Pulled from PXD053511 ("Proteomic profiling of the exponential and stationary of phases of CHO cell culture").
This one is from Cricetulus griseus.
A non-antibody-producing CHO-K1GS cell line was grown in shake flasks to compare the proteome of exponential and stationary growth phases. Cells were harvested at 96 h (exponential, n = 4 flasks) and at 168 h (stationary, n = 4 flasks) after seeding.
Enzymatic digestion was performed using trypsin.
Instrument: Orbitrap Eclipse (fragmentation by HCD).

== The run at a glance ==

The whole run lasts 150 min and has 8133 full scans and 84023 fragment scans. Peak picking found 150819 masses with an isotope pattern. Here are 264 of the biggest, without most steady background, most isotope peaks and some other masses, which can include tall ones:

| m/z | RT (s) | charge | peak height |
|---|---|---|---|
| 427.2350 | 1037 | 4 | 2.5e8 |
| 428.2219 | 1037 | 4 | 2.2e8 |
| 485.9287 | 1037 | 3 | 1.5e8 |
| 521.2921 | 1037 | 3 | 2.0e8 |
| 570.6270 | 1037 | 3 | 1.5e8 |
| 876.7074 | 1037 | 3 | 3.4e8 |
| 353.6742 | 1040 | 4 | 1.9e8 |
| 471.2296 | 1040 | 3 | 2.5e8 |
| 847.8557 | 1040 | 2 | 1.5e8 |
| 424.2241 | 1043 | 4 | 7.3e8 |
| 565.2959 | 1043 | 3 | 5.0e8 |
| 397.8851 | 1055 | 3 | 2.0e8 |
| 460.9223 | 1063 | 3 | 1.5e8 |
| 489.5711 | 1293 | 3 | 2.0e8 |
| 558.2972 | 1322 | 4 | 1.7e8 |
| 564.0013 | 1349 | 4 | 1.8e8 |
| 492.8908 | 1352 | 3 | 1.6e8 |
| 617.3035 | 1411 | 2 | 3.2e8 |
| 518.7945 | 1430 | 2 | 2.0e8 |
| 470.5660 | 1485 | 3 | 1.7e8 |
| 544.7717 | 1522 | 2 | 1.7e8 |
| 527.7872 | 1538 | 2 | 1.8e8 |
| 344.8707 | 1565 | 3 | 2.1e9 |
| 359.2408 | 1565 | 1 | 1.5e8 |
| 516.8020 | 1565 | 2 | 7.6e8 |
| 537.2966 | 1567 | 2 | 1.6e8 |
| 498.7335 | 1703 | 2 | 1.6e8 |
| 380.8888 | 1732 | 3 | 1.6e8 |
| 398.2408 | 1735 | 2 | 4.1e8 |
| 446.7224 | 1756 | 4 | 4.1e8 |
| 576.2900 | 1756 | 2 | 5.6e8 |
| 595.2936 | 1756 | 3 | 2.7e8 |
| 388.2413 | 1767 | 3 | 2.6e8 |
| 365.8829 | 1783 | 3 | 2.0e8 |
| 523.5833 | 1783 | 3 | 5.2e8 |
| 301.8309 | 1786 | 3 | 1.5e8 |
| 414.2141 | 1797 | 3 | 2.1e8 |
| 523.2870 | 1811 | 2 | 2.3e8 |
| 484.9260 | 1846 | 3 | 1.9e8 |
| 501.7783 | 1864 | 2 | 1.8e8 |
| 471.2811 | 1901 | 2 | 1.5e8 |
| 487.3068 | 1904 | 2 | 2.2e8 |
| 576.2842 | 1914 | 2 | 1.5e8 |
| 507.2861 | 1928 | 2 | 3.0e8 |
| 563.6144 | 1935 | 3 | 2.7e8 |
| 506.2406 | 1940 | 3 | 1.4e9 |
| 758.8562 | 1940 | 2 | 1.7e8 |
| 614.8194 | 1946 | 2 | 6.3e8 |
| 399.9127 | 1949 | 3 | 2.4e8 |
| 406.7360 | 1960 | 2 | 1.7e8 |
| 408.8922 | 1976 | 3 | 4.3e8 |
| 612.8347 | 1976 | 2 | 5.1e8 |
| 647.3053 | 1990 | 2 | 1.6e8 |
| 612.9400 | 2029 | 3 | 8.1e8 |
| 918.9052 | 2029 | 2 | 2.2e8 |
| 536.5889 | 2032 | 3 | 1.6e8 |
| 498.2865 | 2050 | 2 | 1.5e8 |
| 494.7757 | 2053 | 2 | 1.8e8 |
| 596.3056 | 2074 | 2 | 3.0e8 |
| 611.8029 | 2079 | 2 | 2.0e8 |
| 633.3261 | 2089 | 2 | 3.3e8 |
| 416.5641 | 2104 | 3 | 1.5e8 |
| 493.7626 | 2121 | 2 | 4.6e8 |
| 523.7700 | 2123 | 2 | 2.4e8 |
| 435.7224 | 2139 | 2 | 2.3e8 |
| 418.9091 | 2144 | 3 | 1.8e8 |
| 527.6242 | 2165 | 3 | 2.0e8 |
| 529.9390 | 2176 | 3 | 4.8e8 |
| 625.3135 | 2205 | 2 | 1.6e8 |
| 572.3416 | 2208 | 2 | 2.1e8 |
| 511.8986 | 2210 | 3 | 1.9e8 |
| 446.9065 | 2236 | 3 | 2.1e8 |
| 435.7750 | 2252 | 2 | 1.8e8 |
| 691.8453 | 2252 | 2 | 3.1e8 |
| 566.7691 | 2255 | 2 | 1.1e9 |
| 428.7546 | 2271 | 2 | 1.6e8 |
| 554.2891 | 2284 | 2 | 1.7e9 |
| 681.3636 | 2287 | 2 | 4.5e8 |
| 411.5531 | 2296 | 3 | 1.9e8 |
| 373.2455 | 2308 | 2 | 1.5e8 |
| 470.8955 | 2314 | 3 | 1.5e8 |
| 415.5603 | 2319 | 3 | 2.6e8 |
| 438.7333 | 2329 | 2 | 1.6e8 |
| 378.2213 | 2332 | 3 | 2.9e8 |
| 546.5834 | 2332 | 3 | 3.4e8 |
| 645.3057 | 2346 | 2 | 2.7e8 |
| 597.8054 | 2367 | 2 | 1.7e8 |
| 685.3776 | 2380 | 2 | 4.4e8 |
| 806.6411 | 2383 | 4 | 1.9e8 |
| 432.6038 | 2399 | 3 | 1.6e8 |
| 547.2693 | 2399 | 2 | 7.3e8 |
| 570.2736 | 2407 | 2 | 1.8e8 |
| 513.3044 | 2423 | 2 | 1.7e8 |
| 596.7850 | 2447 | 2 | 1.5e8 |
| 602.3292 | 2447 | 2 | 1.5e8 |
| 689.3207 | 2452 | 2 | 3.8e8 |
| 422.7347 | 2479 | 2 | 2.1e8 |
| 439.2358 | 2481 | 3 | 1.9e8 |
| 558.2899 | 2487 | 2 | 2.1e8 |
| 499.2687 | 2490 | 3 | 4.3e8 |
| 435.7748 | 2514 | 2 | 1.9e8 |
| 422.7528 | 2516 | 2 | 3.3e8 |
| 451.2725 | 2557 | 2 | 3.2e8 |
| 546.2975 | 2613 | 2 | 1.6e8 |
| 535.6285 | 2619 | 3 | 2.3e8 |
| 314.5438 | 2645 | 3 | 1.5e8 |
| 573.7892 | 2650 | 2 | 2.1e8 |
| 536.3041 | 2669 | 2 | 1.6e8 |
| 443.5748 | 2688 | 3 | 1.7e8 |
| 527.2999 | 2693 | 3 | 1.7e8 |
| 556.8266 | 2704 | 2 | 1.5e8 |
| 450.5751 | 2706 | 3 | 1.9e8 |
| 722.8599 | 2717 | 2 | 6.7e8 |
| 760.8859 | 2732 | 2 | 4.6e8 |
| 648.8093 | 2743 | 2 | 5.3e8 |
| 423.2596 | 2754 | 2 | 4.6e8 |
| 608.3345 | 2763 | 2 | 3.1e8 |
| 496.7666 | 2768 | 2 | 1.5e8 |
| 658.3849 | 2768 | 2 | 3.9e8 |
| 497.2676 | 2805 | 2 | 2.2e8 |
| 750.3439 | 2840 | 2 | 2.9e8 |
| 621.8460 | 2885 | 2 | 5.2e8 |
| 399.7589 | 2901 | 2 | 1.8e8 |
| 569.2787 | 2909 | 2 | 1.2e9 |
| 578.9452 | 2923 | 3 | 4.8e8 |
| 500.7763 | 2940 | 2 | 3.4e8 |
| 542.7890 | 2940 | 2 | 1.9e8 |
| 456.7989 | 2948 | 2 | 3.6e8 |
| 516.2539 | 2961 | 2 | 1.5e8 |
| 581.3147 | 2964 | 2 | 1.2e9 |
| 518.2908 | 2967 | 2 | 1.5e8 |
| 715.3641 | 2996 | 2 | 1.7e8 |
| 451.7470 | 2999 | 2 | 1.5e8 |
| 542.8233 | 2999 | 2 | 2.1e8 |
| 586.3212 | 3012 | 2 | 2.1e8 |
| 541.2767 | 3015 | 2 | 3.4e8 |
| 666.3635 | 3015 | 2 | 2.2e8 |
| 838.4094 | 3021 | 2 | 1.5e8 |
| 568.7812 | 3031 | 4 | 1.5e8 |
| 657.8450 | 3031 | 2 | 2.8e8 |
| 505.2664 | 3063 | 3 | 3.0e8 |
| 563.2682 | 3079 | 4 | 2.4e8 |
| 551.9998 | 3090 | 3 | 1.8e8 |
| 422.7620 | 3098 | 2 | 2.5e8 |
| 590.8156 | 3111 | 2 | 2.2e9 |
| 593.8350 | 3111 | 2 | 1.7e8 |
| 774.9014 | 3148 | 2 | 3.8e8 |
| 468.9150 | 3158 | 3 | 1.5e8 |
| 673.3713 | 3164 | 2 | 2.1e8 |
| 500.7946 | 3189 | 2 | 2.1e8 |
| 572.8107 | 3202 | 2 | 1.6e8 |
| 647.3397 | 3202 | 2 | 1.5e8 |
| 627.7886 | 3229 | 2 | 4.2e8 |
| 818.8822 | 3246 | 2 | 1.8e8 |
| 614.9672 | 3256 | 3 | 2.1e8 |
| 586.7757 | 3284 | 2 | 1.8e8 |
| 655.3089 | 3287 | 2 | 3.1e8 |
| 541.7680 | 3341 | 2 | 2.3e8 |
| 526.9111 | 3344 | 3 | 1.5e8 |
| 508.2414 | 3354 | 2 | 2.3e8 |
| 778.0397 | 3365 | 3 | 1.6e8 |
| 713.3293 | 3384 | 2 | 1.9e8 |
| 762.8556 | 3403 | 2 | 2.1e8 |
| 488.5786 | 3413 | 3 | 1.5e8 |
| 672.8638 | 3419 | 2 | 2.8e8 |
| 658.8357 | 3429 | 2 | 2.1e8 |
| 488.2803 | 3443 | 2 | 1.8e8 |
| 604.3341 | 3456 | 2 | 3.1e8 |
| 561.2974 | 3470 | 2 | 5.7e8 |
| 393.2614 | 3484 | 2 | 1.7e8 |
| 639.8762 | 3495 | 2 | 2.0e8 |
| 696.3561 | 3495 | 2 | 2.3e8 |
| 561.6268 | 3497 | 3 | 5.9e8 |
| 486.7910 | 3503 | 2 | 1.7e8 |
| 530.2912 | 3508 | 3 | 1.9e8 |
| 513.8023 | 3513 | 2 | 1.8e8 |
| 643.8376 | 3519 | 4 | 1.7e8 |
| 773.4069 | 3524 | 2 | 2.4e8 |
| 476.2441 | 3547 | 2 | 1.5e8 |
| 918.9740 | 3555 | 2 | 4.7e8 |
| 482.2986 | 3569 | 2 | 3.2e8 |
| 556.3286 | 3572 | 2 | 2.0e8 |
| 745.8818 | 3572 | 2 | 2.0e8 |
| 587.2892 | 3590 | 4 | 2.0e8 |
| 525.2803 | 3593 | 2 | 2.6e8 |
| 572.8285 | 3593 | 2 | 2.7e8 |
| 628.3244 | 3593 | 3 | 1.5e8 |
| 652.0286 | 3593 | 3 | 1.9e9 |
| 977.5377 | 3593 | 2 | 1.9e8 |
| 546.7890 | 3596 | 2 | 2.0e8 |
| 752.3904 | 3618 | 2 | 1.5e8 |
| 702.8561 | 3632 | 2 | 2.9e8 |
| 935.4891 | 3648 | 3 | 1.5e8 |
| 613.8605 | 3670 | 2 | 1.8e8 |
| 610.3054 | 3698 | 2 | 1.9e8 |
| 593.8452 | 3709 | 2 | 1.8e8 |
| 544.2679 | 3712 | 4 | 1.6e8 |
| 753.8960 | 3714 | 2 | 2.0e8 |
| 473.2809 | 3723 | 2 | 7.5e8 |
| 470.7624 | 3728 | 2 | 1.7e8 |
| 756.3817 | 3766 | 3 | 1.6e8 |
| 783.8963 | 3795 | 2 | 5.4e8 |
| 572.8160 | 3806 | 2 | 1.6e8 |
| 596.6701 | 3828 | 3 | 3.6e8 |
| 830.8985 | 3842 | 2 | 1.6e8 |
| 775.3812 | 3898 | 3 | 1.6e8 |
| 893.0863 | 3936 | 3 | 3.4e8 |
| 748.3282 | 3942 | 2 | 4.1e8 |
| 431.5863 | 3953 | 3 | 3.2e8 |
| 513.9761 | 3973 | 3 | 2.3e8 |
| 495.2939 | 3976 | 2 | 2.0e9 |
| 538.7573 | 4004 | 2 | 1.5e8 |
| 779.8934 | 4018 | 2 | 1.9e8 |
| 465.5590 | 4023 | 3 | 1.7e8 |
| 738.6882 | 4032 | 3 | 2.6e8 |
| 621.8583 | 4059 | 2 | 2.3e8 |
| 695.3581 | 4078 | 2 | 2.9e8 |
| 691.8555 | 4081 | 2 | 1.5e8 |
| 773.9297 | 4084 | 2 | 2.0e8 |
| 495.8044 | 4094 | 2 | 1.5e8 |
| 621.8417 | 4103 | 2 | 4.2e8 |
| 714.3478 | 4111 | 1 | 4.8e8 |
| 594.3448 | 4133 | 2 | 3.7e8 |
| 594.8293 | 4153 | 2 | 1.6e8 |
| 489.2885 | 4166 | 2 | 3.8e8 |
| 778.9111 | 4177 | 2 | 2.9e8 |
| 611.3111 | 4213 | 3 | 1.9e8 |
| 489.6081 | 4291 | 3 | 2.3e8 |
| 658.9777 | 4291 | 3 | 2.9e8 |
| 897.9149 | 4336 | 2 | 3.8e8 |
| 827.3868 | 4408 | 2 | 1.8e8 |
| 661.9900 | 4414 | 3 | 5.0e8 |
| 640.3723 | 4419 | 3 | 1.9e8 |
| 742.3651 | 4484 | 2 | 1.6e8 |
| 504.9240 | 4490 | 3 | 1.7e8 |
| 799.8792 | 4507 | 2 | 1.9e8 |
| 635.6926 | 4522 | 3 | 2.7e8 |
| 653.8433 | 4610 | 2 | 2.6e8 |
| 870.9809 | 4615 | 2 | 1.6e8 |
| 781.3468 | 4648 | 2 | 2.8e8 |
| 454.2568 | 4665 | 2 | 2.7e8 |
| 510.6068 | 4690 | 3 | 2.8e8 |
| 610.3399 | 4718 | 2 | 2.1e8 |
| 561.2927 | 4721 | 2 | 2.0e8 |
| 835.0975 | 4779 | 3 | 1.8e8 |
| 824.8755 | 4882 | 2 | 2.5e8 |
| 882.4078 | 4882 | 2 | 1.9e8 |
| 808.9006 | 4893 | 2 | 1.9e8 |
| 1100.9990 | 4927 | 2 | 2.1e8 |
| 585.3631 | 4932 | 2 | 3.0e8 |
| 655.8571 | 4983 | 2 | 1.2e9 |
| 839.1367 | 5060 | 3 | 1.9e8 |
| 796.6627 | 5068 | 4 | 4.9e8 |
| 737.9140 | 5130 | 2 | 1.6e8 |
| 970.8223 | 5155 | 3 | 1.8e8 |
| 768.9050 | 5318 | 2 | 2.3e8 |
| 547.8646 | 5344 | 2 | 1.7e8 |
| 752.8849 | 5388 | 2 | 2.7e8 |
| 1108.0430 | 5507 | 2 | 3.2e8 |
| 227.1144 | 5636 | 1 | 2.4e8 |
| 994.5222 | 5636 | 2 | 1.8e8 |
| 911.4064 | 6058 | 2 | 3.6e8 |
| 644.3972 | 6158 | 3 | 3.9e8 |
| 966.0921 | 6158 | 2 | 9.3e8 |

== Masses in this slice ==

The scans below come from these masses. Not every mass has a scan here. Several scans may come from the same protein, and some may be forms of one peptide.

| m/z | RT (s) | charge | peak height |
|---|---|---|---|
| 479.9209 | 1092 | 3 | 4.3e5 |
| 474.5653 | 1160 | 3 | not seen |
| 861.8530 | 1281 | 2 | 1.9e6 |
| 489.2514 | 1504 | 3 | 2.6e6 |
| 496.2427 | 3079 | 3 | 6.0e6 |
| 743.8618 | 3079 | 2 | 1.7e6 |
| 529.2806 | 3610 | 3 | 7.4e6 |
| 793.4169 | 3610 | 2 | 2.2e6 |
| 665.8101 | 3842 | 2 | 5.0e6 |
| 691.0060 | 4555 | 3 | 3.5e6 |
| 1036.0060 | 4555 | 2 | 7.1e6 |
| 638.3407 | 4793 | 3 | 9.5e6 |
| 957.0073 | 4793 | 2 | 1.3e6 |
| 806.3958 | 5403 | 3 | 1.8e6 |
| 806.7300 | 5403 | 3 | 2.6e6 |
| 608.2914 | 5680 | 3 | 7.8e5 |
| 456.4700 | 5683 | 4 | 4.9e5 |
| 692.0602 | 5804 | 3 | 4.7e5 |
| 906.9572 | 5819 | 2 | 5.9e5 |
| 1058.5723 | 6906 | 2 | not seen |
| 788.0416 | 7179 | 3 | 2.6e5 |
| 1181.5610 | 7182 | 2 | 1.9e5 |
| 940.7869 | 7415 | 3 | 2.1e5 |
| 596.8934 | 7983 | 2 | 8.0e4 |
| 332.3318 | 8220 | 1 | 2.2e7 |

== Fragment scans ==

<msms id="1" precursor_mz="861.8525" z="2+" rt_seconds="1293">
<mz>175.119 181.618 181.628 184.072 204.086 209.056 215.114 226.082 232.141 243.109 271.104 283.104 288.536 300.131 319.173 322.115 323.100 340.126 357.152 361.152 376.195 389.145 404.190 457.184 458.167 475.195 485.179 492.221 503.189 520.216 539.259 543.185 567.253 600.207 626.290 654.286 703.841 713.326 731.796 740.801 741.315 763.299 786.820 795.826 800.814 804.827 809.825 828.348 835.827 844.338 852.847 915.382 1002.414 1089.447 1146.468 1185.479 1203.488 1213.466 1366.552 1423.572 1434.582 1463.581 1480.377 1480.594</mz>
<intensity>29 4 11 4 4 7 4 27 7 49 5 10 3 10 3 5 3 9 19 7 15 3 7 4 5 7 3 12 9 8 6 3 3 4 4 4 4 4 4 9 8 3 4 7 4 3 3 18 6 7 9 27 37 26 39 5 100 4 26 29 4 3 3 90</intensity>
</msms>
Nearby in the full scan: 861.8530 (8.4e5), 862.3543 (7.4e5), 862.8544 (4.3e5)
Ion assignments:
175.119	y1
215.114	a2
226.082	b2-NH3
232.141	y2
243.109	b2
283.104	b3-NH3
300.131	b3
319.173	y3
340.126	b4-NH3
357.152	b4
376.195	y4
492.221	a5
503.189	b5-NH3
520.216	b5
539.259	y5
626.290	y6
731.796	y16-H2O++
740.801	y16++
741.315	y7
795.826	y17-H2O++
804.827	y17++
828.348	y8
852.847	precursor-H2O++
915.382	y9
1002.414	y10
1089.447	y11
1146.468	y12
1185.479	y13-H2O
1203.488	y13
1366.552	y14
1423.572	y15
1463.581	y16-NH3
1480.594	y16
Assignment: NQGGYGGSSSSS[+27.9949]SYGSGR
Confidence in the match: 0.50
Close rivals: NQGGYGGSSSSSS[+27.9949]YGSGR, probability 0.25; NQGGYGGSSSS[+27.9949]SSYGSGR, probability 0.15
From: Heterogeneous nuclear ribonucleoprotein A1 (Hnrnpa1, A0A8C2M0H3)

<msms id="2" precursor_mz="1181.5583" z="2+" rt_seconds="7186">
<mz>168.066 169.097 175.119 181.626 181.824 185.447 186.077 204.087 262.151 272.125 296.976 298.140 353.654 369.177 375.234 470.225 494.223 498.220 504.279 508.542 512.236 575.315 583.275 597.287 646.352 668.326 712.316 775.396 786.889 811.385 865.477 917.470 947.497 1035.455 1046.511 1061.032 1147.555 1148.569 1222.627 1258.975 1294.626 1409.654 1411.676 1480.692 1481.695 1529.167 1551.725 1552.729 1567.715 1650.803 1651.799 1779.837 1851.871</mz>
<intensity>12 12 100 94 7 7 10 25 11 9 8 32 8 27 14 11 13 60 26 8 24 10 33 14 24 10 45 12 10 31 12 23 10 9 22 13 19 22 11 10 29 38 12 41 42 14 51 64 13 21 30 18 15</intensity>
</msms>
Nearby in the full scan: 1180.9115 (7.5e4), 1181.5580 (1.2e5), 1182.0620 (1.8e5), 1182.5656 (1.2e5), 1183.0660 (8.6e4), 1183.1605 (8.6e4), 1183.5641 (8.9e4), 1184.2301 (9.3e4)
Ion assignments:
169.097	internal-PA
175.119	y1
262.151	y2
272.125	internal-AEA
298.140	internal-PAE
369.177	internal-PAEA
375.234	y3
494.223	b5-H2O
498.220	internal-PAEAE
504.279	y4
512.236	b5
575.315	y5
583.275	b6
597.287	internal-PAEAEV
646.352	y6
712.316	b7
775.396	y7
811.385	b8
917.470	y9
1046.511	y10
1147.555	y11
1294.626	y12
1409.654	y13
1480.692	y14
1481.695	y14 isotope
1551.725	y15
1552.729	y15 isotope
1650.803	y16
1651.799	y16 isotope
1779.837	y17
Assignment: [+42.0106]-ATPAEAEVAADFTEAAEAAELSR
Confidence in the match: 0.99
From: Dynein axonemal assembly factor 5 (Dnaaf5, A0A8C2M281)

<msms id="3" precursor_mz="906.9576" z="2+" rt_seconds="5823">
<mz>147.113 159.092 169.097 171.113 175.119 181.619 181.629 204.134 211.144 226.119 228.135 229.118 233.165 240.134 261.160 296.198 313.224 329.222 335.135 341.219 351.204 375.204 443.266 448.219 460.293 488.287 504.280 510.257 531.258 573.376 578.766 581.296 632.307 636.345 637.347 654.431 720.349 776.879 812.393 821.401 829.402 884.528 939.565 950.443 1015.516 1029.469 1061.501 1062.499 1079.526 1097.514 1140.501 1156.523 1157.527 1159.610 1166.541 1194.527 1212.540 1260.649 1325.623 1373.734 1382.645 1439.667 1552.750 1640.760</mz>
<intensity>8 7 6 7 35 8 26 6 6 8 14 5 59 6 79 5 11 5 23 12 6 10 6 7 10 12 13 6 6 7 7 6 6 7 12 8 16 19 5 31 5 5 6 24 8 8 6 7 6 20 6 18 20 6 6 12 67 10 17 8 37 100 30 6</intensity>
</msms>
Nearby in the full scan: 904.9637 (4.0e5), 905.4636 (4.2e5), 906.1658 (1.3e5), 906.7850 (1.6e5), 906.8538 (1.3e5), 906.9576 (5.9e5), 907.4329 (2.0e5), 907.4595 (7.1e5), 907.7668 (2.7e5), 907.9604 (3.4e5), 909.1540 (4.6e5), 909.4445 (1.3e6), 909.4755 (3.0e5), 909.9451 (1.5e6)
Ion assignments:
171.113	internal-IG
175.119	y1
228.135	internal-IGG
229.118	internal-LS[+27.9949]
233.165	a2
261.160	b2
341.219	internal-IGGL
375.204	internal-FIGG
460.293	a5
488.287	b5
504.280	y4
720.349	y6
776.879	y14++
821.401	y7
950.443	y8
1097.514	y9
1194.527	y10-H2O
1212.540	y10
1325.623	y11
1382.645	y12
1439.667	y13
1552.750	y14
Assignment: LFIGGLS[+27.9949]FETTDESLR
Confidence in the match: 0.90
From: Heterogeneous nuclear ribonucleoprotein A1 (Hnrnpa1, A0A8C2M0H3)

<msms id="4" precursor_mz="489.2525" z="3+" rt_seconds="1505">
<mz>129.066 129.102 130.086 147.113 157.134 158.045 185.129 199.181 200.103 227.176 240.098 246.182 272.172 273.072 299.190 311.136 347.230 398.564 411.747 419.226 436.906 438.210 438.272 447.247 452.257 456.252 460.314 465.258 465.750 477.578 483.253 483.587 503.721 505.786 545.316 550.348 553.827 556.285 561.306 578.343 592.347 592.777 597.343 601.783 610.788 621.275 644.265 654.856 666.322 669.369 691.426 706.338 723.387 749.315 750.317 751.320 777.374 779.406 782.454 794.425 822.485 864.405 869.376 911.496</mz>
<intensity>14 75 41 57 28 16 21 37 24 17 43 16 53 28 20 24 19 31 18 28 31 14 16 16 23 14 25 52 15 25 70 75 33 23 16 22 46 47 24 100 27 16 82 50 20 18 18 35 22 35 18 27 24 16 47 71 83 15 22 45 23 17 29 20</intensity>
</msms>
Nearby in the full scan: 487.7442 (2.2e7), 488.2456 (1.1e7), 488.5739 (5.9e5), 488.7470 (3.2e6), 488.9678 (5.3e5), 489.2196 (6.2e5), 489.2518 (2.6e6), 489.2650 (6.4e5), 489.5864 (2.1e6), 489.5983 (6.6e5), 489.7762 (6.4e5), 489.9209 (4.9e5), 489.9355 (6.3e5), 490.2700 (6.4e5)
Ion assignments:
129.102	y1-H2O
130.086	y1-NH3
147.113	y1
158.045	b1
246.182	y2
273.072	b2
299.190	y5++
347.230	y3
398.564	y11+++
411.747	y8++
436.906	y12+++
460.314	y4
483.253	precursor-H2O+++
483.587	precursor-H2O+++ isotope
503.721	b9++
545.316	y10-NH3++
553.827	y10++
597.343	y11++
601.783	b11-H2O++
610.788	b11++
644.265	b5
654.856	y12++
822.485	y8
869.376	b8
Assignment: [+27.9949]-EDSQRPGAHLTVK
Confidence in the match: 0.85
From: Heterogeneous nuclear ribonucleoprotein A1 (Hnrnpa1, A0A8C2M0H3)

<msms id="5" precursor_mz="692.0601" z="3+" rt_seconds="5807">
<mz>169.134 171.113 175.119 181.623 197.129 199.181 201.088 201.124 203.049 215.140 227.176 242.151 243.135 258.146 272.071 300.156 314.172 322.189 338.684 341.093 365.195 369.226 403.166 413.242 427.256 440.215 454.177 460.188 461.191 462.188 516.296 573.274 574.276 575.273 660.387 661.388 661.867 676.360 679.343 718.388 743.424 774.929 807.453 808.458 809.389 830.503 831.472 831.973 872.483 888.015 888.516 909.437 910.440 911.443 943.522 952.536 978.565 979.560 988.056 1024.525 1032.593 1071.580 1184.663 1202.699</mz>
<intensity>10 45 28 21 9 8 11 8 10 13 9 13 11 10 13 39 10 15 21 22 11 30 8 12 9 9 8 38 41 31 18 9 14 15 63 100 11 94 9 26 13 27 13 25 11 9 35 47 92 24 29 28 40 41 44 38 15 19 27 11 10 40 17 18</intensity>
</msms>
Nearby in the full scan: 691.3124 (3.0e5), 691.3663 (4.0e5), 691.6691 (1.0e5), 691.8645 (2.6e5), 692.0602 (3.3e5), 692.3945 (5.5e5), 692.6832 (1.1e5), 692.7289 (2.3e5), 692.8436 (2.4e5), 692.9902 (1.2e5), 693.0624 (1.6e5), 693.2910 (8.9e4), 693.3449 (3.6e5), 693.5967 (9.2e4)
Ion assignments:
169.134	internal-PV-CO
171.113	b2
175.119	y1
197.129	internal-PV
199.181	internal-LL-CO
201.088	internal-AE
215.140	internal-EL-CO
227.176	internal-LL
242.151	internal-LQ
243.135	internal-EL
300.156	b3
314.172	internal-AEL
322.189	y2
338.684	y5++
365.195	internal-INH
413.242	b4
427.256	internal-AELL
676.360	y5
718.388	y12++
774.929	y13++
831.472	y14++
831.973	y14++ isotope
872.483	y7
888.015	y15++
888.516	y15++ isotope
943.522	y8
952.536	y16++
988.056	y17++
1071.580	y9
1184.663	y10
1202.699	b11
Assignment: VAELLINHLQAPVPAWFR
Confidence in the match: 0.99
From: URB2 ribosome biogenesis 2 homolog (S. cerevisiae) (Urb2, G3GX18)

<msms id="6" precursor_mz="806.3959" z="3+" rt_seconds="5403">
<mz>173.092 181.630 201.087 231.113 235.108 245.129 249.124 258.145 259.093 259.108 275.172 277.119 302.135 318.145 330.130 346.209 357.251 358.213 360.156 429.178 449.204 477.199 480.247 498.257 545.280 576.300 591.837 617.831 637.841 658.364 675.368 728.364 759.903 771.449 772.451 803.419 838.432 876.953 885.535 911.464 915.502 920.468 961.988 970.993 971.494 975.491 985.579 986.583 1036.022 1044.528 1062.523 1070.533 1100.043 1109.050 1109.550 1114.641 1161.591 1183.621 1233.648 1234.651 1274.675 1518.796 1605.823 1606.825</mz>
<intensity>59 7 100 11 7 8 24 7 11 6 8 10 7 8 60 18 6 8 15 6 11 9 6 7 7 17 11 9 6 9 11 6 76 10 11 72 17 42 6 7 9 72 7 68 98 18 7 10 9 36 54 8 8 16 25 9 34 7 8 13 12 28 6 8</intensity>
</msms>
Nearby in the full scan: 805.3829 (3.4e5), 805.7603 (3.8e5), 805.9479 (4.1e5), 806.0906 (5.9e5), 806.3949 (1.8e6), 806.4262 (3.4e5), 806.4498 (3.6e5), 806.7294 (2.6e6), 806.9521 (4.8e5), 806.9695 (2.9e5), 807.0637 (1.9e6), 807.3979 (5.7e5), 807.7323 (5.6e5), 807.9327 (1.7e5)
Ion assignments:
173.092	a2
201.087	b2
231.113	internal-FT-H2O
235.108	internal-SF
245.129	internal-PF
249.124	internal-FT
258.145	y2-NH3
259.093	internal-EE
259.108	internal-EF-H2O
275.172	y2
277.119	internal-EF
302.135	a3
330.130	b3
346.209	y3
358.213	internal-PFL
449.204	a4
477.199	b4
576.300	y5
637.841	y11++
675.368	y6
759.903	y13++
803.419	y14++
838.432	y7
876.953	y15++
911.464	y16-H2O++
920.468	y16++
961.988	y17-H2O++
970.993	y17++
971.494	y17++ isotope
975.491	y8
1036.022	y18-NH3++
1044.528	y18++
1062.523	y9
1100.043	y19-H2O++
1109.050	y19++
1109.550	y19++ isotope
1161.591	y10
1274.675	y11
1518.796	y13
1605.823	y14
1606.825	y14 isotope
Assignment: AEEFTSFSPFLVSHYVTEAQK
Confidence in the match: 0.99
From: URB2 ribosome biogenesis 2 homolog (S. cerevisiae) (Urb2, G3GX18)

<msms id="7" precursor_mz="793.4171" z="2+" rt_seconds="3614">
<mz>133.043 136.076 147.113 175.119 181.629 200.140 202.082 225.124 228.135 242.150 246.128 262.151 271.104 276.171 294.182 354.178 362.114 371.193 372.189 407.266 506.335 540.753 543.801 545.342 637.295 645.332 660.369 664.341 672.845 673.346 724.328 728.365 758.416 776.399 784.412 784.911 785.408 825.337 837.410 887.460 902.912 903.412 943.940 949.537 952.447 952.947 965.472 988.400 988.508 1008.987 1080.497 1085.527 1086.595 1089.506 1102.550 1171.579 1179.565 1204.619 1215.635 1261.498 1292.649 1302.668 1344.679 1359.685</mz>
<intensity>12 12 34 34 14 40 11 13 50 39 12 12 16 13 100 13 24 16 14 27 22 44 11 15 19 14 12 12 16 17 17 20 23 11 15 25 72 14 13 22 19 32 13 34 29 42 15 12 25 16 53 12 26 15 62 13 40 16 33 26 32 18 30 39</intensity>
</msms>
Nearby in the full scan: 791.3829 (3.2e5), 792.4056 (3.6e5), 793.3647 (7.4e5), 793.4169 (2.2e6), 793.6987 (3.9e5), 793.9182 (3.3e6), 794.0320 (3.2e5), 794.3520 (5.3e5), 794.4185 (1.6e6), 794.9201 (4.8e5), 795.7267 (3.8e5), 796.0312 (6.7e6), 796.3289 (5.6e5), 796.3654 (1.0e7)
Ion assignments:
147.113	y1
225.124	b2-NH3
242.150	b2
276.171	y2-H2O
294.182	y2
371.193	b3
407.266	y3
506.335	y4
540.753	b9++
543.801	y9++
637.295	b5
672.845	y11++
673.346	y11++ isotope
724.328	b6
728.365	y12-NH3++
784.412	precursor-H2O++
784.911	precursor-H2O++ isotope
837.410	b7
949.537	y8
965.472	b8
1080.497	b9
1086.595	y9
1179.565	b10
1215.635	y10
1292.649	b11
1344.679	y11
Assignment: LQEEHSLQDVIFK
Confidence in the match: 0.99
From: Endoplasmic reticulum-Golgi intermediate compartment protein (LOC113830653, A0A8C2LKU9)
Looks chimeric with: GGLVSDAYGEDDFSR (2+), giving y1 175.119, b3 228.135, y2 262.151, y7 825.337, y8 988.400, y11 1261.498

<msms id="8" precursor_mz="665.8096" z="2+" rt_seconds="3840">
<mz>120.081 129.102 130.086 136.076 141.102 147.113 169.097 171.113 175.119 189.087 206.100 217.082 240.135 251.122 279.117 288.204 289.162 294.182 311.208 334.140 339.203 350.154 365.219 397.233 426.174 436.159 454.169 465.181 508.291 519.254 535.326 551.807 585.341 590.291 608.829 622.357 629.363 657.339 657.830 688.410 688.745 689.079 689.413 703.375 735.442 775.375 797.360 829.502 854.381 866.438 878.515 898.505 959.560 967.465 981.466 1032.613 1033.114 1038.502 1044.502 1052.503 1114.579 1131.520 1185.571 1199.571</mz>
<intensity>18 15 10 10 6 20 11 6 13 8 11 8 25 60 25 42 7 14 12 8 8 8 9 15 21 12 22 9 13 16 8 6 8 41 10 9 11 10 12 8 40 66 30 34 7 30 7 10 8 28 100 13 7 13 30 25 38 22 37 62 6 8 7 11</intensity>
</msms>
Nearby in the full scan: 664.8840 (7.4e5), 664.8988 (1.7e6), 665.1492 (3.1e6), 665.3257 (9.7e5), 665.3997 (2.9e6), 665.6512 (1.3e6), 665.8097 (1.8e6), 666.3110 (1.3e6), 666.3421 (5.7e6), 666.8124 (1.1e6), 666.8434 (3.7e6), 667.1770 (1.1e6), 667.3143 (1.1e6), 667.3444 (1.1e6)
Ion assignments:
120.081	F immonium
136.076	Y immonium
175.119	y1
251.122	a2
279.117	b2
289.162	y2
334.140	internal-FAD
350.154	b3
465.181	b4
519.254	y4
590.291	y5
703.375	y6
866.438	y7
981.466	y8
1052.503	y9
1199.571	y10
Assignment: MFADYLATENR
Confidence in the match: 0.99
From: Coatomer subunit epsilon (COPE, Q60445)

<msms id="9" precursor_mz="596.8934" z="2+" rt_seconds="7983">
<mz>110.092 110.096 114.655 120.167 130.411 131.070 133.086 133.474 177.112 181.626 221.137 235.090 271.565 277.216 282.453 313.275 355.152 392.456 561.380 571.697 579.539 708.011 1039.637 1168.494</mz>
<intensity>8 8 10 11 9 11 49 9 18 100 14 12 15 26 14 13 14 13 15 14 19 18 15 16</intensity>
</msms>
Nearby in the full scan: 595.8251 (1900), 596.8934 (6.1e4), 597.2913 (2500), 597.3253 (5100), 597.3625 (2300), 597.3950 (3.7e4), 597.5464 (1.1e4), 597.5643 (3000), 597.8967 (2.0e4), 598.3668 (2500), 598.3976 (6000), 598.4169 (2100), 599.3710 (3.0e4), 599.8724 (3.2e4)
Ion assignments: no assignments
Assignment: unknown

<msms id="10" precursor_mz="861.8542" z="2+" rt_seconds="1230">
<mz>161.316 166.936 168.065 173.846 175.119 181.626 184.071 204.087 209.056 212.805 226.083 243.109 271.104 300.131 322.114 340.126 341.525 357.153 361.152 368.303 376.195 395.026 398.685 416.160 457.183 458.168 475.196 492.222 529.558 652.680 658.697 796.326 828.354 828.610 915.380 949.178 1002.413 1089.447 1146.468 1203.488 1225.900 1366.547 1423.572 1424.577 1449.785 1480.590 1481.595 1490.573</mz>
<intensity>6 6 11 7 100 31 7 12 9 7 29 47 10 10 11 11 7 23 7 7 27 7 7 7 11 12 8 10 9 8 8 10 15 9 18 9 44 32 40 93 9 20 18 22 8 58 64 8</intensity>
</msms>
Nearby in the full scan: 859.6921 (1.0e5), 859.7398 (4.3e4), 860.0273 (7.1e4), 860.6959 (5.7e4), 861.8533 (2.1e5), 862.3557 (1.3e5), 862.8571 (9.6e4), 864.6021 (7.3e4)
Ion assignments:
175.119	y1
226.083	b2-NH3
243.109	b2
300.131	b3
340.126	b4-NH3
357.153	b4
376.195	y4
828.354	y8
915.380	y9
1002.413	y10
1089.447	y11
1146.468	y12
1203.488	y13
1366.547	y14
1423.572	y15
1424.577	y15 isotope
1480.590	y16
1481.595	y16 isotope
Assignment: NQGGYGGSSSS[+27.9949]SSYGSGR
Confidence in the match: 0.30
Close rivals: NQGGYGGSSSSS[+27.9949]SYGSGR, probability 0.30; NQGGYGGSSSSSS[+27.9949]YGSGR, probability 0.30
From: Heterogeneous nuclear ribonucleoprotein A1 (Hnrnpa1, A0A8C2M0H3)

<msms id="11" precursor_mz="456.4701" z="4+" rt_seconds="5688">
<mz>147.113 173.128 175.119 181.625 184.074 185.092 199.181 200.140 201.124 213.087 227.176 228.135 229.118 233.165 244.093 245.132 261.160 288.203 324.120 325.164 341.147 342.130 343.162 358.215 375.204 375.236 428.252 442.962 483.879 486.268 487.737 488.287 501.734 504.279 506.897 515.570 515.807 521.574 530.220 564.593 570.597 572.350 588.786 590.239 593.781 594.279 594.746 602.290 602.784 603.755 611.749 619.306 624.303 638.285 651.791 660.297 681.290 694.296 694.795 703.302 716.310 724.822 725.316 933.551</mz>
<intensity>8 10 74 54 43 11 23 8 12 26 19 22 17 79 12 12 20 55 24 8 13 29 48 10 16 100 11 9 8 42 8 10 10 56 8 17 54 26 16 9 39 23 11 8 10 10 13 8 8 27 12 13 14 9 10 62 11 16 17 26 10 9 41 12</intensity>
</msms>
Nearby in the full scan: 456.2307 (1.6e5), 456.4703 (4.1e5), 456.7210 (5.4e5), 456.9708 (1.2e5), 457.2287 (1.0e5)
Against scan 3, the neutral mass is about 9.95 Da heavier. Recurring here: scan 3's b2, b5, y1 and y4.
Ion assignments:
175.119	y1
228.135	internal-IGG
233.165	a2
261.160	b2
288.203	y2
375.204	internal-FIGG
375.236	y3
486.268	y4-H2O
488.287	b5
504.279	y4
611.749	y10++
619.306	y5
716.310	y13-H2O++
725.316	y13++
Assignment: LFIGGLSFETTDESLR with a calcium ion in place of two protons (+37.947 Da) (unlocalised)
Confidence in the match: 0.90
From: Heterogeneous nuclear ribonucleoprotein A1 (Hnrnpa1, A0A8C2M0H3)

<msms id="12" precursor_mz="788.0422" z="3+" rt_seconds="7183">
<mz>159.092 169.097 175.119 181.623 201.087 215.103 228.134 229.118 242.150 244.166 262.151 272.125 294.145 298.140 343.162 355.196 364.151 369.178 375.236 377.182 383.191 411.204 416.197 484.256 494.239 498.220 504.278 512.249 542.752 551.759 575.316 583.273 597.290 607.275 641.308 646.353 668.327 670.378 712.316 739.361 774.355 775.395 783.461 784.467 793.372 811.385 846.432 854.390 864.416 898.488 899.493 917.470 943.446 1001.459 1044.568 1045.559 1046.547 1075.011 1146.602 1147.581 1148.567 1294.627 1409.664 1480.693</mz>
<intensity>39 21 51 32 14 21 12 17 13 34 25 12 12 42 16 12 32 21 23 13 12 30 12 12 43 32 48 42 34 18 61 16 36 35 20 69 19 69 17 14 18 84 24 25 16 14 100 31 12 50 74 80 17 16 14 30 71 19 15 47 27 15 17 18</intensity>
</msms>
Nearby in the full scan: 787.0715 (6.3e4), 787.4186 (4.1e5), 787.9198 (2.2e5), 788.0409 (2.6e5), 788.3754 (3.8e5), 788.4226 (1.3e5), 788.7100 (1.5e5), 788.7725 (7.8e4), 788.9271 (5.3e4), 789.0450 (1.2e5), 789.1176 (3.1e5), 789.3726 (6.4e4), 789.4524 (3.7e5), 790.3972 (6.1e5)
Same neutral mass as scan 2, in a different charge state and at about the same time. The peaks in common include that scan's y4, y5, y6, y7, y9, y12, y13 and y14.
Ion assignments:
175.119	y1
215.103	b2
262.151	y2
272.125	internal-AEA
294.145	b3-H2O
298.140	internal-PAE
343.162	internal-AAEA
355.196	a4
364.151	internal-DFT
369.178	internal-PAEA
375.236	y3
383.191	b4
498.220	internal-PAEAE
504.278	y4
575.316	y5
583.273	b6
597.290	internal-PAEAEV
646.353	y6
712.316	b7
775.395	y7
793.372	b8-H2O
811.385	b8
846.432	y8
864.416	b9-H2O
917.470	y9
1294.627	y12
1409.664	y13
1480.693	y14
Assignment: [+42.0106]-ATPAEAEVAADFTEAAEAAELSR
Confidence in the match: 0.99
From: Dynein axonemal assembly factor 5 (Dnaaf5, A0A8C2M281)
Looks chimeric with: QLWTFDLPVTEPK (2+), giving b2 242.150, y2 244.166, y6 670.378, y7 783.461, y8 898.488, y9 1045.559, y10 1146.602

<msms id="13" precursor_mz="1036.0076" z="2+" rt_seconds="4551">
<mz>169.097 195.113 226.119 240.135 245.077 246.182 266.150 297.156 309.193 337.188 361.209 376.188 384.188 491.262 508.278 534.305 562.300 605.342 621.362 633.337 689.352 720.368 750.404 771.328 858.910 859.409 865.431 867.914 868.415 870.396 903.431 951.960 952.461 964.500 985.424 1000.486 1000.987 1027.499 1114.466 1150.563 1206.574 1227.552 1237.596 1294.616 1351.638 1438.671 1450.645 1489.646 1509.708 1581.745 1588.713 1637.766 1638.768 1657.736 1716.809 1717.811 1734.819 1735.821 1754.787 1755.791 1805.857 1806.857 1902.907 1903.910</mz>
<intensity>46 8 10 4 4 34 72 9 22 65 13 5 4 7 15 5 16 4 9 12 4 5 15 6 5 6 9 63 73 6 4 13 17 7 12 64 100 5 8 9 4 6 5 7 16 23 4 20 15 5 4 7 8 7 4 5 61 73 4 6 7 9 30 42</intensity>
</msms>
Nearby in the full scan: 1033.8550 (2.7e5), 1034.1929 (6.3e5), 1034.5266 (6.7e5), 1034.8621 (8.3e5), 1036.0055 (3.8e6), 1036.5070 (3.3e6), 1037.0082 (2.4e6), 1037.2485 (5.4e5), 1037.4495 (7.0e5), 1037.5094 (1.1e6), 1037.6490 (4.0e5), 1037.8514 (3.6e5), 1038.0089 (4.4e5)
Ion assignments:
169.097	b2
195.113	internal-PP
226.119	internal-APG
245.077	internal-DE
246.182	y2
266.150	b3
297.156	internal-APGA
309.193	a4
337.188	b4
361.209	y3
376.188	internal-LFD
384.188	internal-PGAAS
491.262	b6
508.278	y4
534.305	a7
562.300	b7
605.342	a8
621.362	y5
633.337	b8
720.368	b9
750.404	y6
858.910	y18-H2O++
859.409	y18-H2O++ isotope
865.431	y7
867.914	y18++
868.415	y18++ isotope
903.431	y19++
951.960	y20++
952.461	y20++ isotope
964.500	y8
1000.486	y21++
1000.987	y21++ isotope
1027.499	precursor-NH3++
1150.563	y10
1206.574	b15
1237.596	y11
1294.616	y12
1351.638	y13
1438.671	y14
1450.645	b17
1509.708	y15
1637.766	y17
1638.768	y17 isotope
1716.809	y18-H2O
1717.811	y18-H2O isotope
1734.819	y18
1735.821	y18 isotope
1805.857	y19
1806.857	y19 isotope
1902.907	y20
1903.910	y20 isotope
Assignment: APPAPGAASGGSGEVDELFDVK
Confidence in the match: 0.99
From: Coatomer subunit epsilon (COPE, Q60445)

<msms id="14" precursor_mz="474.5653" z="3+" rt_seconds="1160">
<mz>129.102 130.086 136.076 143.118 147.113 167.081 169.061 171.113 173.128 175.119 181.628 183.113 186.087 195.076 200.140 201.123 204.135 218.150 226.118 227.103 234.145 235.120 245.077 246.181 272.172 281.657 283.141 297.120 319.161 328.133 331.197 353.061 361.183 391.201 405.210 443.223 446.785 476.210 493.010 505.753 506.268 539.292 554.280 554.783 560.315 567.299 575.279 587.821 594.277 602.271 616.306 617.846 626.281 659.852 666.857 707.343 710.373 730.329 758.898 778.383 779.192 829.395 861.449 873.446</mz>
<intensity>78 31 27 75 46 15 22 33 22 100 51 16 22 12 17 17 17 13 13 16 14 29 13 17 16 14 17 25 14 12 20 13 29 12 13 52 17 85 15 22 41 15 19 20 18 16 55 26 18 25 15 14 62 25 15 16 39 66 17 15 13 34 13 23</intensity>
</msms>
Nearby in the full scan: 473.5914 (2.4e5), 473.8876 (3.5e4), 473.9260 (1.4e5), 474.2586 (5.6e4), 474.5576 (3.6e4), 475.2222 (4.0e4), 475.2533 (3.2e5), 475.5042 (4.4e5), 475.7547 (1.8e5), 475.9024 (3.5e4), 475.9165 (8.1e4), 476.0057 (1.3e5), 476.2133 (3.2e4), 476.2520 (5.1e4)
Ion assignments:
169.061	b2-H2O
175.119	y1
283.141	internal-GQP
297.120	b3-H2O
361.183	y3
476.210	y4
505.753	y9++
554.280	y10++
554.783	y10++ isotope
575.279	y5
602.271	b6-H2O
730.329	b7-H2O
829.395	b8-H2O
873.446	y8
Assignment: EGQPHAQVVDADR
Confidence in the match: 0.99
From: URB2 ribosome biogenesis 2 homolog (S. cerevisiae) (Urb2, G3GX18)

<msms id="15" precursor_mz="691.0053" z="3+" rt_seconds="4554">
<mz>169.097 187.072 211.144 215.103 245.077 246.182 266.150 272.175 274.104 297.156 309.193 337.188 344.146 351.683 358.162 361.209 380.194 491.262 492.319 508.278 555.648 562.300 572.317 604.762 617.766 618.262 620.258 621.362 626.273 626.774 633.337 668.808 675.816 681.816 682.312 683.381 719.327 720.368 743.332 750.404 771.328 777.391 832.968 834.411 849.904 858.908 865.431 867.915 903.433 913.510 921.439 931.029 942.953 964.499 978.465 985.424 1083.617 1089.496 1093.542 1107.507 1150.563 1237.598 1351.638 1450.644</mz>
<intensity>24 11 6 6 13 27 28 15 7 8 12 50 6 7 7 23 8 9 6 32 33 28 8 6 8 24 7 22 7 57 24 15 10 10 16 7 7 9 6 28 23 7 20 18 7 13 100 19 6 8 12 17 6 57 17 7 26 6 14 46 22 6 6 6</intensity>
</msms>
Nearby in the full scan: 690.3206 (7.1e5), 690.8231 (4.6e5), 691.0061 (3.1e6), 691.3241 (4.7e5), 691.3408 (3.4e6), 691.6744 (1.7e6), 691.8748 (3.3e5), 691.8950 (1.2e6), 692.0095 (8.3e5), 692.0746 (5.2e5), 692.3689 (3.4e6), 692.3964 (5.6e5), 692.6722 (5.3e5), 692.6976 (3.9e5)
The same neutral mass as scan 13, in a different charge state and at about the same time. The peaks in common include that scan's y6, y7, y8, y10, y11, y13, y18++ and y19++.
Ion assignments:
169.097	b2
187.072	internal-GE
215.103	internal-VD
245.077	internal-DE
246.182	y2
266.150	b3
274.104	internal-SGE
297.156	internal-APGA
309.193	a4
337.188	b4
344.146	internal-EVD
358.162	internal-DEL
361.209	y3
491.262	b6
508.278	y4
562.300	b7
621.362	y5
633.337	b8
720.368	b9
750.404	y6
777.391	b10
834.411	b11
858.908	y18-H2O++
865.431	y7
867.915	y18++
903.433	y19++
921.439	b12
942.953	y20-H2O++
964.499	y8
978.465	b13
1089.496	b14-H2O
1093.542	y9
1107.507	b14
1150.563	y10
1237.598	y11
1351.638	y13
1450.644	b17
Assignment: APPAPGAASGGSGEVDELFDVK
Confidence in the match: 0.95
From: Coatomer subunit epsilon (COPE, Q60445)

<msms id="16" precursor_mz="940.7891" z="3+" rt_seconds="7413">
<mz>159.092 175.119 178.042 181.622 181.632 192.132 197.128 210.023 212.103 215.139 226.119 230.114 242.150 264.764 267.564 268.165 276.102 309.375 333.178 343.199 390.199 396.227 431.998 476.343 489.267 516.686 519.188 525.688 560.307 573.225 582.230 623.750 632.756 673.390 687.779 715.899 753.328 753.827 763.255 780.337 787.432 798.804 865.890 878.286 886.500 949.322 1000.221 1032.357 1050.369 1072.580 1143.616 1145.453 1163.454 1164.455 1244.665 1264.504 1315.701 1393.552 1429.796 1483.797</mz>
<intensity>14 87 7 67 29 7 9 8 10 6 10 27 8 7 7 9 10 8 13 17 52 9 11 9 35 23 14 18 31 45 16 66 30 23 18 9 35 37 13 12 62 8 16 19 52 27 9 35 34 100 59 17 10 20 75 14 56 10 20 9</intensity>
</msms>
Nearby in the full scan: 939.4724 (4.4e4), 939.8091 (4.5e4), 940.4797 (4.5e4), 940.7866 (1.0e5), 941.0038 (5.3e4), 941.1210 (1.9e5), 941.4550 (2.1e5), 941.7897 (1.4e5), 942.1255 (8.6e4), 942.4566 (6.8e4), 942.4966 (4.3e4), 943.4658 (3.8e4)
Ion assignments:
159.092	W immonium
197.128	internal-TL-H2O
212.103	b2-CH4SO
215.139	internal-TL
230.114	internal-TQ
242.150	internal-QL
276.102	b2
333.178	y3
343.199	internal-LTQ
390.199	y4
489.267	y5
519.188	b4
560.307	y6
673.390	y7
763.255	b6
787.432	y8
878.286	b7
886.500	y9
949.322	b8
1032.357	b9-H2O
1050.369	b9
1072.580	y10
1143.616	y11
1145.453	b10-H2O
1163.454	b10
1244.665	y12
1264.504	b11
1315.701	y13
Assignment: M[+15.9949]QDQDEDATLTQLATAWVNLAVGGEK
Confidence in the match: 0.99
From: Coatomer subunit epsilon (COPE, Q60445)

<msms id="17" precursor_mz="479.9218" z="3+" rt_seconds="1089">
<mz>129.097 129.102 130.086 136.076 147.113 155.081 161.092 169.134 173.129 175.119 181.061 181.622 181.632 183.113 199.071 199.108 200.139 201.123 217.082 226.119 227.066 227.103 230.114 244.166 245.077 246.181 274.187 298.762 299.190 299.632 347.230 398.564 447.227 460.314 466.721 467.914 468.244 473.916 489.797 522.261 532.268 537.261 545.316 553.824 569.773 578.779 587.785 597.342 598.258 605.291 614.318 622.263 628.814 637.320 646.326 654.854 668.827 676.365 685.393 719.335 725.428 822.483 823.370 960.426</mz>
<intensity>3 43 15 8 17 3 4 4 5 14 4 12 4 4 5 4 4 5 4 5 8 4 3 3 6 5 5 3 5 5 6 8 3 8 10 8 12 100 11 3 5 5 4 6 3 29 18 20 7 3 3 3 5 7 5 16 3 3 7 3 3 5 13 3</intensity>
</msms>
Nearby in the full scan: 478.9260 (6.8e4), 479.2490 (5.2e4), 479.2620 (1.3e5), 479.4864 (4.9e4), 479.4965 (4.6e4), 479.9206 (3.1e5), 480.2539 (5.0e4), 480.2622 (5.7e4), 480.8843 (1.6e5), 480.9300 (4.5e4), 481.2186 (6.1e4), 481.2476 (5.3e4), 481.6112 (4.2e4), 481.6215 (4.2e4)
Compared with scan 4, this peptide measures about 27.99 Da lighter. Shared peaks include scan 4's y3, y4, y5++, y8, y10++, y11++, y11+++ and y12++. Shifted by that mass: scan 4's b2 to 245.077.
Ion assignments:
129.102	y1-H2O
130.086	y1-NH3
147.113	y1
155.081	internal-PG
173.129	internal-TV-CO
183.113	internal-TV-H2O
201.123	internal-TV
217.082	a2
226.119	internal-PGA
227.066	b2-H2O
245.077	b2
246.181	y2
299.190	y5++
299.632	b5-H2O++
347.230	y3
398.564	y11+++
460.314	y4
473.916	precursor-H2O+++
489.797	y9++
537.261	b10-H2O++
545.316	y10-NH3++
553.824	y10++
587.785	b11-H2O++
597.342	y11++
598.258	b5-H2O
637.320	b12-H2O++
646.326	b12++
654.854	y12++
725.428	y7
822.483	y8
823.370	b8-H2O
960.426	b9-H2O
Assignment: EDSQRPGAHLTVK
Confidence in the match: 0.99
From: Heterogeneous nuclear ribonucleoprotein A1 (Hnrnpa1, A0A8C2M0H3)

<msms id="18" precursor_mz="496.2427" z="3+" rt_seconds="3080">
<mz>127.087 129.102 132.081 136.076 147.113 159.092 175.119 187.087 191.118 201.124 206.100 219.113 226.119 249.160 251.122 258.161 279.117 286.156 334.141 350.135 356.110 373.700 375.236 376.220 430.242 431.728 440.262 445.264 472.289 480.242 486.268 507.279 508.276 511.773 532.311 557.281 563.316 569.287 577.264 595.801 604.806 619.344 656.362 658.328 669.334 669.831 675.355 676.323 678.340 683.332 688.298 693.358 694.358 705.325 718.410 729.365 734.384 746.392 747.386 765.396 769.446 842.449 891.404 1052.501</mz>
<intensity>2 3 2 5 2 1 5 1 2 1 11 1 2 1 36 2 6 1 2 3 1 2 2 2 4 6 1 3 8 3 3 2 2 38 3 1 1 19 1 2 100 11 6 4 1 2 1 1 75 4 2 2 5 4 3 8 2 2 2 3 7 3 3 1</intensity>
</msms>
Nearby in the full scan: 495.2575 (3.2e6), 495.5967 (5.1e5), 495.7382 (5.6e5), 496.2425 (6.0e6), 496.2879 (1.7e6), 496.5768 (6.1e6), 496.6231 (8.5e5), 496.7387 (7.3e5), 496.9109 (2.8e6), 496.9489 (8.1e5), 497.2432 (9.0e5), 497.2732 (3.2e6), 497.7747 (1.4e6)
Compared with scan 8, the neutral mass is about 156.10 Da heavier. Recurring here: scan 8's b2 and y1. Moved by the same mass: scan 8's y2 to 445.264 (y3 here), y4 to 675.355 (y5 here), y5 to 746.392 (y6 here).
Ion assignments:
136.076	Y immonium
175.119	y1
191.118	internal-FA-CO
219.113	internal-FA
251.122	a2
279.117	b2
334.141	internal-FAD
350.135	internal-ADY
373.700	y6++
430.242	y7++
445.264	y3
511.773	y8++
557.281	y4-NH3
569.287	y9++
595.801	y10-H2O++
604.806	y10++
658.328	y5-NH3
669.334	y11-H2O++
669.831	y11-NH3++
675.355	y5
678.340	y11++
729.365	y6-NH3
746.392	y6
842.449	y7-NH3
Assignment: MFADYLATENRR
Confidence in the match: 0.99
From: Coatomer subunit epsilon (COPE, Q60445)

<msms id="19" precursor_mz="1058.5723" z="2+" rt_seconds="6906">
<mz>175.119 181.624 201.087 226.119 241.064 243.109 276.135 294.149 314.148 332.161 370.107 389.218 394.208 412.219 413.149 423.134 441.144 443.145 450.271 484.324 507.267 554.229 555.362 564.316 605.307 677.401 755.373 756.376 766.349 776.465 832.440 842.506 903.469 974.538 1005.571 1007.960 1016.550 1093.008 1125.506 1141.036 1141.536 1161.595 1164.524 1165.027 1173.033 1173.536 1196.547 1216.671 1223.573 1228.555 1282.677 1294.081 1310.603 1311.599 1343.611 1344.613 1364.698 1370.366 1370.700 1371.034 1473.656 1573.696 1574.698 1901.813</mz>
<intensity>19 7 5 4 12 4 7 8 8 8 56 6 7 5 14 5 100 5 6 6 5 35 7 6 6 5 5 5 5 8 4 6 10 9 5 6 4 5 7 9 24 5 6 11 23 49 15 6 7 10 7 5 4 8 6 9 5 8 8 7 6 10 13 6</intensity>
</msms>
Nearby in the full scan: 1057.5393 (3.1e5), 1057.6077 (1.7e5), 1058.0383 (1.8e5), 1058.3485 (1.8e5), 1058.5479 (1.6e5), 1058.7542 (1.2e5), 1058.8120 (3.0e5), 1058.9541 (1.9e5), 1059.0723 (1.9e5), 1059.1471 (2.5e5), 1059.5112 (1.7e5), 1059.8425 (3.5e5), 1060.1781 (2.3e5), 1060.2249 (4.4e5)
Ion assignments:
175.119	y1
605.307	y5
832.440	y7
903.469	y8
1016.550	y9
1216.671	y11
Assignment: LLAGDSETLSLLALNPFEGR
Confidence in the match: 0.90
From: Lipase maturation factor (Lmf1, A0A8C2MBD1)
Looks chimeric with: NQAFIEMNTEEAANTMVNYYTSVAPVLR (3+), giving b2 243.109, b3 314.148, y4 484.324, y5 555.362, y8 842.506, y9 1005.571, y11 1282.677

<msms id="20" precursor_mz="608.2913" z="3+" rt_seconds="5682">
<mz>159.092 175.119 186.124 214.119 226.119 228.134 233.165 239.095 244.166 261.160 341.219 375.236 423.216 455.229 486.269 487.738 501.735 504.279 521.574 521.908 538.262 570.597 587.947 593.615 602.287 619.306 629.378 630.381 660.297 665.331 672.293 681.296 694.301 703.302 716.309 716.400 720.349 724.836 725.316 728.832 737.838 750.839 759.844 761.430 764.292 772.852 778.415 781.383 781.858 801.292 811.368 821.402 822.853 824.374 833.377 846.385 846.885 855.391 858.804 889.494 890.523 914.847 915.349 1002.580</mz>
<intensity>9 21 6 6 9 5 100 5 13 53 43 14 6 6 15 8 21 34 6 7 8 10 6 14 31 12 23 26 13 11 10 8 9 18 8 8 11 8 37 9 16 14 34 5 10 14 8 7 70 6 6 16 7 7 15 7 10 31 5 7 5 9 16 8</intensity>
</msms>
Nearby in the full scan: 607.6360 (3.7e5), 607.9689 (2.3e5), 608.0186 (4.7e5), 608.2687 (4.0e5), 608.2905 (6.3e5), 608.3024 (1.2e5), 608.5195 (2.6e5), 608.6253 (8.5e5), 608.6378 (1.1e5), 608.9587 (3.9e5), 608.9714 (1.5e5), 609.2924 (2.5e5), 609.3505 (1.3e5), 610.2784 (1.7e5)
The same neutral mass as scan 11, at another charge and at about the same time. Shared peaks include scan 11's b2, y1, y3, y4, y5 and y13++.
Ion assignments:
175.119	y1
228.134	internal-IGG
233.165	a2
261.160	b2
341.219	internal-IGGL
375.236	y3
486.269	y4-H2O
504.279	y4
521.574	y14+++
521.908	y14+++ isotope
570.597	y15+++
602.287	precursor-H2O+++
619.306	y5
716.309	y13-H2O++
720.349	y6
725.316	y13++
772.852	y14-H2O++
781.858	y14++
821.402	y7
846.385	y15-H2O++
846.885	y15-NH3++
855.391	y15++
Assignment: LFIGGLSFETTDESLR with a calcium ion in place of two protons (+37.947 Da); the site is not settled
Confidence in the match: 0.90
From: Heterogeneous nuclear ribonucleoprotein A1 (Hnrnpa1, A0A8C2M0H3)

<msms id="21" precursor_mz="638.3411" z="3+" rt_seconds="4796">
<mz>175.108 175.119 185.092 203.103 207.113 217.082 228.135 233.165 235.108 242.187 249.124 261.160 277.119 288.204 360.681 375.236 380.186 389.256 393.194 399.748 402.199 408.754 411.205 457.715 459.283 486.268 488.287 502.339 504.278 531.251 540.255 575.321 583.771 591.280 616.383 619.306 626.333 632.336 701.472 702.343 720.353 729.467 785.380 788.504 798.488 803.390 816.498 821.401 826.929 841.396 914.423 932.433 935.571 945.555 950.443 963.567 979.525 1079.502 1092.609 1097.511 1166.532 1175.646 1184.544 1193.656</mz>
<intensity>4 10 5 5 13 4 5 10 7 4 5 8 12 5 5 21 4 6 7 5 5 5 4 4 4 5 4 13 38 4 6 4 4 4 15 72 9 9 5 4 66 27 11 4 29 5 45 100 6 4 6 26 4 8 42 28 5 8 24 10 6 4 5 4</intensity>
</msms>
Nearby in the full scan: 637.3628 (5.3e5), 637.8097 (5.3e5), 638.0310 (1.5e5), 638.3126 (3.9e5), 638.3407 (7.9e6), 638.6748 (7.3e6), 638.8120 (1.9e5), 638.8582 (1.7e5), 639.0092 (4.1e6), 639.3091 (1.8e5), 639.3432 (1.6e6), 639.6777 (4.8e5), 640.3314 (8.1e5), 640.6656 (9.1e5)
Against scan 20, the neutral mass is about 90.15 Da heavier. Recurring here: scan 20's y1, y3, y4, y5, y6 and y7.
Ion assignments:
175.108	internal-TT-CO
175.119	y1
185.092	internal-TT-H2O
203.103	internal-TT
207.113	internal-SF-CO
217.082	internal-TD
228.135	internal-IGG
233.165	internal-LF-CO
235.108	internal-SF
242.187	b2
249.124	internal-FE-CO
261.160	internal-LF
277.119	internal-FE
288.204	y2
360.681	y6++
375.236	y3
389.256	b3
399.748	b8-H2O++
402.199	y7-H2O++
408.754	b8++
411.205	y7++
486.268	y4-H2O
502.339	b4
504.278	y4
540.255	y9-H2O++
583.771	y10-H2O++
616.383	b6
619.306	y5
632.336	precursor-H2O+++
701.472	a7
702.343	y6-H2O
720.353	y6
729.467	b7
788.504	a8
798.488	b8-H2O
803.390	y7-H2O
816.498	b8
821.401	y7
932.433	y8-H2O
935.571	a9
945.555	b9-H2O
950.443	y8
963.567	b9
1079.502	y9-H2O
1092.609	b10
1097.511	y9
1166.532	y10-H2O
1175.646	b11-H2O
1184.544	y10
1193.656	b11
Assignment: KLFIGGLSFETTDESLR
Confidence in the match: 0.99
From: Heterogeneous nuclear ribonucleoprotein A1 (Hnrnpa1, A0A8C2M0H3)

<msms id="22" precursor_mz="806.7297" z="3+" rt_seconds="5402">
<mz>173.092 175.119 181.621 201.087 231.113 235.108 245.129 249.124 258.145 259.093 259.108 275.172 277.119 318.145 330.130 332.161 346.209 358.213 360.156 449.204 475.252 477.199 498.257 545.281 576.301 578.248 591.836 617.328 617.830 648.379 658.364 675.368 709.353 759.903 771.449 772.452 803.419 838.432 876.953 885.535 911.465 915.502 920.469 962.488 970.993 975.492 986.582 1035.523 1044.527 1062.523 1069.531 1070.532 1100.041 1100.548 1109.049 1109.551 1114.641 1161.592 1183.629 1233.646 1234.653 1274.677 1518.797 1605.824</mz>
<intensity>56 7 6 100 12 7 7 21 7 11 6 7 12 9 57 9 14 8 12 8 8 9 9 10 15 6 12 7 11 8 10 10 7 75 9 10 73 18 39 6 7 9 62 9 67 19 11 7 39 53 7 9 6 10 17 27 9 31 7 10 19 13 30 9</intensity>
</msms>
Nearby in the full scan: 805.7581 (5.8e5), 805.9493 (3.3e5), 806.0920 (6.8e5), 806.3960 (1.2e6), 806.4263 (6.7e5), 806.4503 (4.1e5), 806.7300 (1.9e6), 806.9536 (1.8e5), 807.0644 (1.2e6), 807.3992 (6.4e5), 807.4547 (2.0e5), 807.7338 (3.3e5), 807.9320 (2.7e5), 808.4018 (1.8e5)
Ion assignments:
173.092	a2
201.087	b2
231.113	internal-FT-H2O
235.108	internal-SF
245.129	internal-PF
249.124	internal-FT
258.145	y2-NH3
259.093	internal-EE
259.108	internal-EF-H2O
275.172	y2
277.119	internal-EF
330.130	b3
332.161	internal-FSP
346.209	y3
358.213	internal-PFL
449.204	a4
475.252	y4
477.199	b4
576.301	y5
578.248	b5
675.368	y6
759.903	y13++
803.419	y14++
838.432	y7
876.953	y15++
911.465	y16-H2O++
920.469	y16++
962.488	y17-NH3++
970.993	y17++
975.492	y8
1035.523	y18-H2O++
1044.527	y18++
1062.523	y9
1100.041	y19-H2O++
1100.548	y19-H2O++ isotope
1109.049	y19++
1109.551	y19++ isotope
1161.592	y10
1274.677	y11
1518.797	y13
1605.824	y14
Assignment: AEEFTSFSPFLVSHYVTEAQK isolated at M+1
Confidence in the match: 0.99
From: URB2 ribosome biogenesis 2 homolog (S. cerevisiae) (Urb2, G3GX18)

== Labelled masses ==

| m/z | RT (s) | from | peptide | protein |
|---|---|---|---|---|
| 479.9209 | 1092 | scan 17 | EDSQRPGAHLTVK | Hnrnpa1 |
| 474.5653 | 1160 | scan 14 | EGQPHAQVVDADR | Urb2 |
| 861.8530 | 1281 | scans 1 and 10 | NQGGYGGSSSSS[+27.9949]SYGSGR (site uncertain) | Hnrnpa1 |
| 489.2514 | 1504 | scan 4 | [+27.9949]-EDSQRPGAHLTVK | Hnrnpa1 |
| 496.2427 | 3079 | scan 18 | MFADYLATENRR | COPE |
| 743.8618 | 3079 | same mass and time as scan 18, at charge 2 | MFADYLATENRR | COPE |
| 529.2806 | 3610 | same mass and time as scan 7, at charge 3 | LQEEHSLQDVIFK | Endoplasmic reticulum-Golgi intermediate compartment protein (A0A8C2LKU9) |
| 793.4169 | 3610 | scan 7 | LQEEHSLQDVIFK | Endoplasmic reticulum-Golgi intermediate compartment protein (A0A8C2LKU9) |
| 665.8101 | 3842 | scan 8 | MFADYLATENR | COPE |
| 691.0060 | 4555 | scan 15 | APPAPGAASGGSGEVDELFDVK | COPE |
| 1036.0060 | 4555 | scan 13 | APPAPGAASGGSGEVDELFDVK | COPE |
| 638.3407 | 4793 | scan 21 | KLFIGGLSFETTDESLR | Hnrnpa1 |
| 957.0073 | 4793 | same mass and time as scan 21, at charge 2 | KLFIGGLSFETTDESLR | Hnrnpa1 |
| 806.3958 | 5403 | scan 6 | AEEFTSFSPFLVSHYVTEAQK | Urb2 |
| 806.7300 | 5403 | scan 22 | AEEFTSFSPFLVSHYVTEAQK isolated at M+1 | Urb2 |
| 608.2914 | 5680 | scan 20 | LFIGGLSFETTDESLR plus a calcium ion in place of two protons (+37.947 Da), site not determined | Hnrnpa1 |
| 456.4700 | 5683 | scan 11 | LFIGGLSFETTDESLR and a calcium ion in place of two protons (+37.947 Da), position not fixed by the fragments | Hnrnpa1 |
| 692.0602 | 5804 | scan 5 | VAELLINHLQAPVPAWFR | Urb2 |
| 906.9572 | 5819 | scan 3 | LFIGGLS[+27.9949]FETTDESLR | Hnrnpa1 |
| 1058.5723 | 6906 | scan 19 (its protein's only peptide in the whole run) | LLAGDSETLSLLALNPFEGR | Lmf1 (rests on one peptide) |
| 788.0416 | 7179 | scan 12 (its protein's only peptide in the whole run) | [+42.0106]-ATPAEAEVAADFTEAAEAAELSR | Dnaaf5 (rests on one peptide) |
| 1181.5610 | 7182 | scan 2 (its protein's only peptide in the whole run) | [+42.0106]-ATPAEAEVAADFTEAAEAAELSR | Dnaaf5 (rests on one peptide) |
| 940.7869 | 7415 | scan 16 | M[+15.9949]QDQDEDATLTQLATAWVNLAVGGEK | COPE |
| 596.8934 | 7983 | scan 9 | unknown | - |
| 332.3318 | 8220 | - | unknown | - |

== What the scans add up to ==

- Scans 1, 3, 4, 10, 11, 17, 20 and 21: 4 peptides of Heterogeneous nuclear ribonucleoprotein A1 (Hnrnpa1, A0A8C2M0H3). These scans cover residues 15-31, 93-105 and 354-371 of its 373 residues.
- Scans 5, 6, 14 and 22: 3 peptides of URB2 ribosome biogenesis 2 homolog (S. cerevisiae) (Urb2, G3GX18). These scans cover residues 393-410, 1131-1143 and 1437-1457 of its 1522 residues.
- Scans 8, 13, 15, 16 and 18: 4 peptides of Coatomer subunit epsilon (COPE, Q60445). These scans cover residues 2-23, 86-97 and 172-197 of its 308 residues.